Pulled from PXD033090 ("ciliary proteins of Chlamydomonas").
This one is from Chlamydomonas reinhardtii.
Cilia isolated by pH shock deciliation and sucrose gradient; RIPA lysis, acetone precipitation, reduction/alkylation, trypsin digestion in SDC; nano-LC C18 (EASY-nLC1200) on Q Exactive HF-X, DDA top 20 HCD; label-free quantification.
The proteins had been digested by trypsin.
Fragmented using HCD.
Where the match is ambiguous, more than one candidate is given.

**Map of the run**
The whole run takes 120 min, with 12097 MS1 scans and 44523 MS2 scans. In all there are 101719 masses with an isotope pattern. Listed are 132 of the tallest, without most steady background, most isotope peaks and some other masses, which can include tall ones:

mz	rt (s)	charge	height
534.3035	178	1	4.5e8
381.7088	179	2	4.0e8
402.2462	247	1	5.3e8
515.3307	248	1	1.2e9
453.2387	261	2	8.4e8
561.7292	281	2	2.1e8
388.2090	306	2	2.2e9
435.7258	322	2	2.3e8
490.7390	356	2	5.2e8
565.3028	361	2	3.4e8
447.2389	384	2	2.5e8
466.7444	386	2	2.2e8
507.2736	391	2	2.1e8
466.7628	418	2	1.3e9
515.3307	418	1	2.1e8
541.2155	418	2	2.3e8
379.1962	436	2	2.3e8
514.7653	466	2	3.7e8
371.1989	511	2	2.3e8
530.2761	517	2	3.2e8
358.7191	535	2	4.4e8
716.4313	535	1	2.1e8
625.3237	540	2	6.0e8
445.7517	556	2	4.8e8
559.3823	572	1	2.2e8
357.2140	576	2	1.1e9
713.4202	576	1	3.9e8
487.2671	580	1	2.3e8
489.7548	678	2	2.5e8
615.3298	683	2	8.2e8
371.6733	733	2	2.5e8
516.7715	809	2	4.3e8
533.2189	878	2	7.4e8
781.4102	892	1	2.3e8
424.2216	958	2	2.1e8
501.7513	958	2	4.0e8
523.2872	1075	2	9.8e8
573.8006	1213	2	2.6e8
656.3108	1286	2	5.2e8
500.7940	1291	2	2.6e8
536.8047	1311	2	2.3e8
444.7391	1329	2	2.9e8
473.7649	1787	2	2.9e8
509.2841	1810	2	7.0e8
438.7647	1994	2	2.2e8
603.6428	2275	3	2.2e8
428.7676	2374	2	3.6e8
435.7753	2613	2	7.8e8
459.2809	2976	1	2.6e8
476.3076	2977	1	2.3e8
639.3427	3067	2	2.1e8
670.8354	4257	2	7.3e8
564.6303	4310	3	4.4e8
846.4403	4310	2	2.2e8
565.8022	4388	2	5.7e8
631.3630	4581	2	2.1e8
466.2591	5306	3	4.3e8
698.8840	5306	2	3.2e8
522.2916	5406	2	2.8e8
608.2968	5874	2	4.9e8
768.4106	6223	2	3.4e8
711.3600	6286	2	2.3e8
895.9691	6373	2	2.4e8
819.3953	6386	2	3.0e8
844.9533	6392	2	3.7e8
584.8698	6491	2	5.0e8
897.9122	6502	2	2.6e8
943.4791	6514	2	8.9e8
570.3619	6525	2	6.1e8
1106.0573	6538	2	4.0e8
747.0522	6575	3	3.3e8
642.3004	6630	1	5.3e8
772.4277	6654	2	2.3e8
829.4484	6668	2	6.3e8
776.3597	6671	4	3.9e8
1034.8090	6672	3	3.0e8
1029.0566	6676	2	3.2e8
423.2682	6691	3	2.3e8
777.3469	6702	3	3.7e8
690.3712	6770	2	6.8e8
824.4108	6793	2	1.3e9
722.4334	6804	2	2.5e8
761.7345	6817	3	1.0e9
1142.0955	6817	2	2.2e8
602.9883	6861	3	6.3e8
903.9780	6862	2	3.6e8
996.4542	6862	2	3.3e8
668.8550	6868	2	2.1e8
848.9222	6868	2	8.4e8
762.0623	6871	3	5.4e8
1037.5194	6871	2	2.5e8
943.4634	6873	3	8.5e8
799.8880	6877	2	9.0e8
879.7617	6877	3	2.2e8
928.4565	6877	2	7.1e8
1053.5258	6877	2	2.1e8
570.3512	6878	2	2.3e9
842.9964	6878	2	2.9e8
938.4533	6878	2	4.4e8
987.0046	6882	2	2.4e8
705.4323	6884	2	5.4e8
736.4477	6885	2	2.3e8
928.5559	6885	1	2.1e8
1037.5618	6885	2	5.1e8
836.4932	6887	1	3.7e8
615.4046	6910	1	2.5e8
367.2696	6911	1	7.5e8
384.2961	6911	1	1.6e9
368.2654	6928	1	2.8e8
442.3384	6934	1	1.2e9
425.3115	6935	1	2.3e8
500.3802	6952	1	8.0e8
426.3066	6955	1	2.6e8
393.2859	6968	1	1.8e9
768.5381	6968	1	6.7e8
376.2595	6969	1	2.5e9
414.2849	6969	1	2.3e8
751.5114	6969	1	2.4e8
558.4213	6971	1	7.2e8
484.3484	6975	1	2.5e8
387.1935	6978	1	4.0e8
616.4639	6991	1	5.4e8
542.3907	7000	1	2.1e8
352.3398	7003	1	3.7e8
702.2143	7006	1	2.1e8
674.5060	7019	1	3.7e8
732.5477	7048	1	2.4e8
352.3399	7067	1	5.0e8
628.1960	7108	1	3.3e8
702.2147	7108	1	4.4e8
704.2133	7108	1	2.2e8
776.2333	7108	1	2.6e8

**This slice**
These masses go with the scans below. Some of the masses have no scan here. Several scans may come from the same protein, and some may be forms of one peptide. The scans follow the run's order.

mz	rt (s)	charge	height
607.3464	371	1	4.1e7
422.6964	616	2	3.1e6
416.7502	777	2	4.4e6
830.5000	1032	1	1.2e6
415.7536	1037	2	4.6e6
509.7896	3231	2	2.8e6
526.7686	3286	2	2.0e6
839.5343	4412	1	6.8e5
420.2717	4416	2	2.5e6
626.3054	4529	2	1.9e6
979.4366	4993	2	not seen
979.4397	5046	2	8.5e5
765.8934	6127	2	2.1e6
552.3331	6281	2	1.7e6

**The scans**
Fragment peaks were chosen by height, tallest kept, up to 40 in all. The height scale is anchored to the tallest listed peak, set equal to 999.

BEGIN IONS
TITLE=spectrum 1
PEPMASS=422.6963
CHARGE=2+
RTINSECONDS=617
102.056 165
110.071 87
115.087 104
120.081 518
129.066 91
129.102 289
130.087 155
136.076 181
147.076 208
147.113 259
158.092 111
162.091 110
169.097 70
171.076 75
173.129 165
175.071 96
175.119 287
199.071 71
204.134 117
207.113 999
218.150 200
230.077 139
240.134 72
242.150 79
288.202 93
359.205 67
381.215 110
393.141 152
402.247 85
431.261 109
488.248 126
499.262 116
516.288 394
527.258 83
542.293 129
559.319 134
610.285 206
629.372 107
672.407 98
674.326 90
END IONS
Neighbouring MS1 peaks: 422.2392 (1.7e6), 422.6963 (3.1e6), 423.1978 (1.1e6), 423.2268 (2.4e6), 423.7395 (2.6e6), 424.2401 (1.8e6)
Interpreted peaks:
m/z 147.11: y1 +K
m/z 218.15: y2 +A
m/z 381.22: y3 +Y
m/z 610.29: y5 +ND
m/z 129.10: y1-H2O
m/z 130.09: y1-NH3
m/z 207.11: a2
m/z 393.14: NDY internal
m/z 120.08: Imm-F
m/z 136.08: Imm-Y
Match: SFNDYAK, probability 0.95

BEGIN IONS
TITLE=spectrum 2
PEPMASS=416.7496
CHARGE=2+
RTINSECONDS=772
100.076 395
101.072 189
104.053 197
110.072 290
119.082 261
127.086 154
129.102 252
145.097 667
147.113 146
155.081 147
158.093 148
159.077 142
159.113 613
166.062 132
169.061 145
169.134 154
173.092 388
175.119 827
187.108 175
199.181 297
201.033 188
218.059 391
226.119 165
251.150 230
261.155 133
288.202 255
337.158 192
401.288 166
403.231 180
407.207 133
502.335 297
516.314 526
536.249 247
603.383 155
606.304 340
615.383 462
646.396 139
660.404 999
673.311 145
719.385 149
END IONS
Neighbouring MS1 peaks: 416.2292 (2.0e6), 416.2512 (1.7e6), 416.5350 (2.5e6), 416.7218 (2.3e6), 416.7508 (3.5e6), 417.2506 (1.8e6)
Interpreted peaks:
m/z 175.12: y1 +R
m/z 288.20: y2 +L
m/z 401.29: y3 +I
m/z 502.34: y4 +T
m/z 603.38: y5 +T
m/z 660.40: y6 +G
m/z 173.09: b2 +AT
m/z 158.09: y1-NH3
m/z 155.08: b2-H2O
m/z 145.10: a2
Match: ATGTTILR, probability 0.99

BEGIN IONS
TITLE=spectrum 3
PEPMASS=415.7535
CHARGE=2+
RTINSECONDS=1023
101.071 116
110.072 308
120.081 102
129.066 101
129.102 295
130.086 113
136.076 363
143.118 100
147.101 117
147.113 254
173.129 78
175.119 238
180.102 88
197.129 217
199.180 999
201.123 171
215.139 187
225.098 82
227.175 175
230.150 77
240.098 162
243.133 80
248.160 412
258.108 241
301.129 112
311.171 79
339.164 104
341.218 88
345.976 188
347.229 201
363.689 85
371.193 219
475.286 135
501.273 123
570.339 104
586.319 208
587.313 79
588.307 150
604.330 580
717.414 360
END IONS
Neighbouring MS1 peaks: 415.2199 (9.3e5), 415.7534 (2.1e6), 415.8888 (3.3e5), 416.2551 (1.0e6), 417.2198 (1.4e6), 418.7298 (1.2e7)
Interpreted peaks:
m/z 147.11: y1 +K
m/z 248.16: y2 +T
m/z 347.23: y3 +V
m/z 475.29: y4 +Q
m/z 604.33: y5 +E
m/z 717.41: y6 +L
m/z 227.18: b2 +LL
m/z 129.10: y1-H2O
m/z 130.09: y1-NH3
m/z 230.15: y2-H2O
m/z 586.32: y5-H2O
m/z 199.18: a2
m/z 173.13: VT-CO internal
m/z 201.12: VT internal
m/z 215.14: LE-CO internal
m/z 240.10: EQ-H2O internal
m/z 243.13: LE internal
m/z 258.11: EQ internal
m/z 371.19: LEQ internal
m/z 101.07: Imm-Q
Match: LLEQVTK, probability 0.99

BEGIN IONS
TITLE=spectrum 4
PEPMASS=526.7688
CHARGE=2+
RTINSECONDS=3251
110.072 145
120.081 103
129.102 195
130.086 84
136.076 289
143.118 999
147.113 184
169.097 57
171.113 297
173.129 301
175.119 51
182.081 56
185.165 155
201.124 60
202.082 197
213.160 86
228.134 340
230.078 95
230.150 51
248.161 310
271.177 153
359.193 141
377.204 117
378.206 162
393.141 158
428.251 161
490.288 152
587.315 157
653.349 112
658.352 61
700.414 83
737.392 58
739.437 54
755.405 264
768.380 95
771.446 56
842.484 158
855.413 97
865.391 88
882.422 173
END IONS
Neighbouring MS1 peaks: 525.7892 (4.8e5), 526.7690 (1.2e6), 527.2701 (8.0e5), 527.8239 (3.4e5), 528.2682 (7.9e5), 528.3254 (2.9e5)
Interpreted peaks:
m/z 147.11: y1 +K
m/z 248.16: y2 +T
m/z 377.20: y3 +E
m/z 490.29: y4 +L
m/z 653.35: y5 +Y
m/z 768.38: y6 +D
m/z 882.42: y7 +N
m/z 171.11: b2 +GL
m/z 129.10: y1-H2O
m/z 130.09: y1-NH3
m/z 230.15: y2-H2O
m/z 359.19: y3-H2O
m/z 865.39: y7-NH3
m/z 143.12: a2
m/z 202.08: ND-CO internal
m/z 228.13: LN internal
m/z 230.08: ND internal
m/z 393.14: NDY internal
m/z 136.08: Imm-Y
Match: GLNDYLETK, probability 0.99

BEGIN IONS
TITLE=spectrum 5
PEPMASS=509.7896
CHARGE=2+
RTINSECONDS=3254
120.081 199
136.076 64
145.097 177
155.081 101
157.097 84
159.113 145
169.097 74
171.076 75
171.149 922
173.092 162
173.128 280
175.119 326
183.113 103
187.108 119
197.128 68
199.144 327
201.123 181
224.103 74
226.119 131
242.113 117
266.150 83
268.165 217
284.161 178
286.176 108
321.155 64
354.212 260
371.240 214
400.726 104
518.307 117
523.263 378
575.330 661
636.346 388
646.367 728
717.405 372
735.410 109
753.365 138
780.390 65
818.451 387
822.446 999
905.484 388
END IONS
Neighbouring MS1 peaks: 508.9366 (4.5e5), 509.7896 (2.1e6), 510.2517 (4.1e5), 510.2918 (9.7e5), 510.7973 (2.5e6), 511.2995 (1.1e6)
Interpreted peaks:
m/z 175.12: y1 +R
m/z 371.24: y3 +PV
m/z 518.31: y4 +F
m/z 575.33: y5 +G
m/z 646.37: y6 +A
m/z 717.41: y7 +A
m/z 818.45: y8 +T
m/z 905.48: y9 +S
m/z 201.12: b2 +IS
m/z 354.21: y3-NH3
m/z 400.73: y8-H2O++
m/z 183.11: b2-H2O
m/z 284.16: b3-H2O
m/z 173.13: a2
m/z 145.10: TA-CO internal
m/z 155.08: TA-H2O internal
m/z 173.09: TA internal
m/z 197.13: PV internal
m/z 120.08: Imm-F
Match: ISTAAGFPVR, probability 0.99

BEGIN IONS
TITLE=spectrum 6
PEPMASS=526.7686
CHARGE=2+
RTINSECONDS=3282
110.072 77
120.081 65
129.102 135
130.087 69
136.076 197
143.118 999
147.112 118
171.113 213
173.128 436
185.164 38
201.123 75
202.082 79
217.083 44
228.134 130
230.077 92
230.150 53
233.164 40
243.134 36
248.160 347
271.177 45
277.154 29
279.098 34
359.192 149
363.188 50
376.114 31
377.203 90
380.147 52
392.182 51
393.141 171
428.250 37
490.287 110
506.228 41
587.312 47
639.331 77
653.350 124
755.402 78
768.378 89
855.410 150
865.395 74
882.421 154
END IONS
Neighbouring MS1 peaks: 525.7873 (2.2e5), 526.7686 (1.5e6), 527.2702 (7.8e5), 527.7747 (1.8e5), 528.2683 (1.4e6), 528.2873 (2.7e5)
The same precursor as scan 4. The peaks in common include that scan's b2, y1, y2, y3, y4, y5, y6 and y7.
Interpreted peaks:
m/z 147.11: y1 +K
m/z 248.16: y2 +T
m/z 377.20: y3 +E
m/z 490.29: y4 +L
m/z 653.35: y5 +Y
m/z 768.38: y6 +D
m/z 882.42: y7 +N
m/z 171.11: b2 +GL
m/z 129.10: y1-H2O
m/z 130.09: y1-NH3
m/z 230.15: y2-H2O
m/z 359.19: y3-H2O
m/z 865.40: y7-NH3
m/z 143.12: a2
m/z 202.08: ND-CO internal
m/z 228.13: LN internal
m/z 230.08: ND internal
m/z 243.13: LE internal
m/z 277.15: YL internal
m/z 279.10: DY internal
m/z 392.18: DYL internal
m/z 393.14: NDY internal
m/z 506.23: LNDY internal
m/z 136.08: Imm-Y
Match: GLNDYLETK, probability 0.99

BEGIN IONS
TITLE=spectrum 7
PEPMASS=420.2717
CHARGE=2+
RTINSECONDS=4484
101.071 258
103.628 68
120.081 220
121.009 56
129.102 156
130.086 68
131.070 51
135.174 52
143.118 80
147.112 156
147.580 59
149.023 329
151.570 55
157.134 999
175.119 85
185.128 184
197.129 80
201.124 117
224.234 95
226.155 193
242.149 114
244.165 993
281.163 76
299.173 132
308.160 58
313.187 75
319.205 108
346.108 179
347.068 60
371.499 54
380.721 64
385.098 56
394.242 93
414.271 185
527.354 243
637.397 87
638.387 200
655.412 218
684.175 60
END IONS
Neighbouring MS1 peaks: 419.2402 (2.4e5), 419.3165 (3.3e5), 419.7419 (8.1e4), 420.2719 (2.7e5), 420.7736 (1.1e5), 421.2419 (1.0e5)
Interpreted peaks:
m/z 147.11: y1 +K
m/z 244.17: y2 +P
m/z 414.27: y4 +GL
m/z 527.35: y5 +L
m/z 655.41: y6 +Q
m/z 185.13: b2 +AL
m/z 313.19: b3 +Q
m/z 129.10: y1-H2O
m/z 130.09: y1-NH3
m/z 226.16: y2-H2O
m/z 638.39: y6-NH3
m/z 157.13: a2
m/z 242.15: LQ internal
m/z 299.17: QLG internal
m/z 101.07: Imm-Q
Match: ALQLGLPK, probability 0.99

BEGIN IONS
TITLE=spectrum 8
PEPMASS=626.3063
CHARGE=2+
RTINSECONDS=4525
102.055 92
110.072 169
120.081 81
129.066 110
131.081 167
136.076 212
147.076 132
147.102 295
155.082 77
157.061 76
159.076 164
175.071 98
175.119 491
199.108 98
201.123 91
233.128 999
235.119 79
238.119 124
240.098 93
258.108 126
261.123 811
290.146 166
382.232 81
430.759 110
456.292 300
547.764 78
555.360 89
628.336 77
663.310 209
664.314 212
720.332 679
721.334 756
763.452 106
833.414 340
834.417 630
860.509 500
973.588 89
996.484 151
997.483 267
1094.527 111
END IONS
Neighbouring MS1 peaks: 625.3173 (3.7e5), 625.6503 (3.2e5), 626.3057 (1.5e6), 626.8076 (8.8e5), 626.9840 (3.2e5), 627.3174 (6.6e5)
Interpreted peaks:
m/z 175.12: y1 +R
m/z 290.15: y2 +D
m/z 663.31: y5 +PFE
m/z 720.33: y6 +G
m/z 996.48: y8 +YI
m/z 159.08: b2 +AS
m/z 833.41: b8
m/z 238.12: b3-H2O
m/z 131.08: a2
m/z 102.06: Imm-E
m/z 120.08: Imm-F
m/z 136.08: Imm-Y
Match: ASPYIGPFEDR, probability 0.99

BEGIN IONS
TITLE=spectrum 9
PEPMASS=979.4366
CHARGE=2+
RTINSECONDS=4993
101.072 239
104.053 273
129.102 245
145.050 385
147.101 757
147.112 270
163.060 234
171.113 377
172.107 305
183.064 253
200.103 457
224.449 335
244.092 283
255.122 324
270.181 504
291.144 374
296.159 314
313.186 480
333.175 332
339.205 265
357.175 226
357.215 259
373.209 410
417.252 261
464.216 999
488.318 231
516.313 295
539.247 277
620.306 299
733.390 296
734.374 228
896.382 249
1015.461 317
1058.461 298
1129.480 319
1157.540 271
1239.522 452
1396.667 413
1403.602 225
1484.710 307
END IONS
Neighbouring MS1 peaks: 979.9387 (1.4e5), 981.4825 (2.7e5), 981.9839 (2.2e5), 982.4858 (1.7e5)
Interpreted peaks:
m/z 147.11: y1 +K
m/z 896.38: y7
m/z 1239.52: y10 +SQQ
m/z 200.10: b2 +QA
m/z 313.19: b3 +L
m/z 129.10: y1-H2O
m/z 296.16: b3-NH3
m/z 539.25: b5-NH3
m/z 101.07: a1
m/z 172.11: a2
m/z 357.18: LQD internal
m/z 104.05: Imm-M
Match: QALQDYSQQC(cam)TDELMK, probability 0.90

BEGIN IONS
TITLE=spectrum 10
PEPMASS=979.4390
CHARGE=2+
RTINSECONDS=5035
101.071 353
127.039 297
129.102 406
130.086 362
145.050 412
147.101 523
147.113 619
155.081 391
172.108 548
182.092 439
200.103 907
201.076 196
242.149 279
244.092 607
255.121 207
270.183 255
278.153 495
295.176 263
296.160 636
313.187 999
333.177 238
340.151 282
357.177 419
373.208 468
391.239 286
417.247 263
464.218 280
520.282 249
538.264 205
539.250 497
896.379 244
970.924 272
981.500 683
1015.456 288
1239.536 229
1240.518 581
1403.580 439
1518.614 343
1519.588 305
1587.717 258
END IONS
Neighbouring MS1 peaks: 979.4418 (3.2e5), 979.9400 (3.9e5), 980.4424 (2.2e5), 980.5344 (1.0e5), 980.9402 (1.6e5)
Same precursor as scan 9. Recurring here: that scan's b2, b3, y1, y7 and y10.
Interpreted peaks:
m/z 147.11: y1 +K
m/z 278.15: y2 +M
m/z 391.24: y3 +L
m/z 520.28: y4 +E
m/z 896.38: y7 +C(cam)TD
m/z 1239.54: y10 +SQQ
m/z 200.10: b2 +QA
m/z 313.19: b3 +L
m/z 129.10: y1-H2O
m/z 130.09: y1-NH3
m/z 182.09: b2-H2O
m/z 295.18: b3-H2O
m/z 296.16: b3-NH3
m/z 538.26: b5-H2O
m/z 539.25: b5-NH3
m/z 101.07: a1
m/z 172.11: a2
m/z 970.92: precursor-NH3++
m/z 242.15: LQ internal
m/z 244.09: QD internal
m/z 357.18: LQD internal
Match: QALQDYSQQC(cam)TDELMK, probability 0.99

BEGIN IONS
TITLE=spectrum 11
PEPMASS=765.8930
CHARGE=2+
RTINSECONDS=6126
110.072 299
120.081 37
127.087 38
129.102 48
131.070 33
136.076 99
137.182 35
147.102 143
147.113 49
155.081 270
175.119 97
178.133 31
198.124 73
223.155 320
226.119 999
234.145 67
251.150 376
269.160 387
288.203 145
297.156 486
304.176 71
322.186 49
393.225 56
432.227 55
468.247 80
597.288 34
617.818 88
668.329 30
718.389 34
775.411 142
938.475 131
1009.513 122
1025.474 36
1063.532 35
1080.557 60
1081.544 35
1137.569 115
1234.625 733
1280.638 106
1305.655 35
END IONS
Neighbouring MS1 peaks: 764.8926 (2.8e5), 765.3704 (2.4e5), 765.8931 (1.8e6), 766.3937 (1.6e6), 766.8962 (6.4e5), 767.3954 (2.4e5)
Interpreted peaks:
m/z 147.11: y1 +K
m/z 234.15: y2 +S
m/z 468.25: y4 +YA
m/z 597.29: y5 +E
m/z 668.33: y6 +A
m/z 1025.47: y9 +EEV
m/z 1280.64: y12 +AAI
m/z 251.15: b2 +HL
m/z 322.19: b3 +A
m/z 393.23: b4 +A
m/z 1063.53: b10
m/z 129.10: y1-H2O
m/z 304.18: b3-H2O
m/z 223.16: a2
m/z 110.07: Imm-H
m/z 136.08: Imm-Y
Match: HLAAIEEVAEYASK, probability 0.99
Likely interfering peptide: PGAAPGAAYGMAVELR [z=2] - b2 155.08, y1 175.12, b3 226.12, y2 288.20, b4 297.16, y6 718.39, y7 775.41, y8 938.48, y9 1009.51, y10 1080.56, y11 1137.57, y12 1234.63, y13 1305.66

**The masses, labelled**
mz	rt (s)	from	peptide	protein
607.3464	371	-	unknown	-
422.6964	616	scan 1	SFNDYAK	Dynein axonemal heavy chain 7 (A0A2K3DSC5)
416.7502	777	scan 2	ATGTTILR	Dynein axonemal heavy chain 7 (A0A2K3DSC5)
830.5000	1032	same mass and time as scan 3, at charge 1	LLEQVTK	Dynein axonemal heavy chain 7 (A0A2K3DSC5)
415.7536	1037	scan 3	LLEQVTK	Dynein axonemal heavy chain 7 (A0A2K3DSC5)
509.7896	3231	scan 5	ISTAAGFPVR	Dynein axonemal heavy chain 7 (A0A2K3DSC5)
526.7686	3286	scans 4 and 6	GLNDYLETK	Dynein axonemal heavy chain 7 (A0A2K3DSC5)
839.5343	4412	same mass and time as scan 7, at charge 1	ALQLGLPK	Dynein axonemal heavy chain 7 (A0A2K3DSC5)
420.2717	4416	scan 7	ALQLGLPK	Dynein axonemal heavy chain 7 (A0A2K3DSC5)
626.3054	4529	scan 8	ASPYIGPFEDR	Dynein axonemal heavy chain 7 (A0A2K3DSC5)
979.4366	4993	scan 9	QALQDYSQQC(cam)TDELMK	Dynein axonemal heavy chain 7 (A0A2K3DSC5)
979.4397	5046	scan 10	QALQDYSQQC(cam)TDELMK	Dynein axonemal heavy chain 7 (A0A2K3DSC5)
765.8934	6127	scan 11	HLAAIEEVAEYASK	Dynein axonemal heavy chain 7 (A0A2K3DSC5)
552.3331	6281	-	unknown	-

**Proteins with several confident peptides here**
- Scans 1, 2, 3, 4, 5, 6, 7, 8, 9, 10 and 11: 9 peptides of Dynein axonemal heavy chain 7 (CHLRE_05g244250v5, A0A2K3DSC5). These scans cover residues 1139-1148, 1158-1179, 1206-1213, 1234-1244, 1331-1346, 1444-1450 and 1484-1499 of its 4309 residues.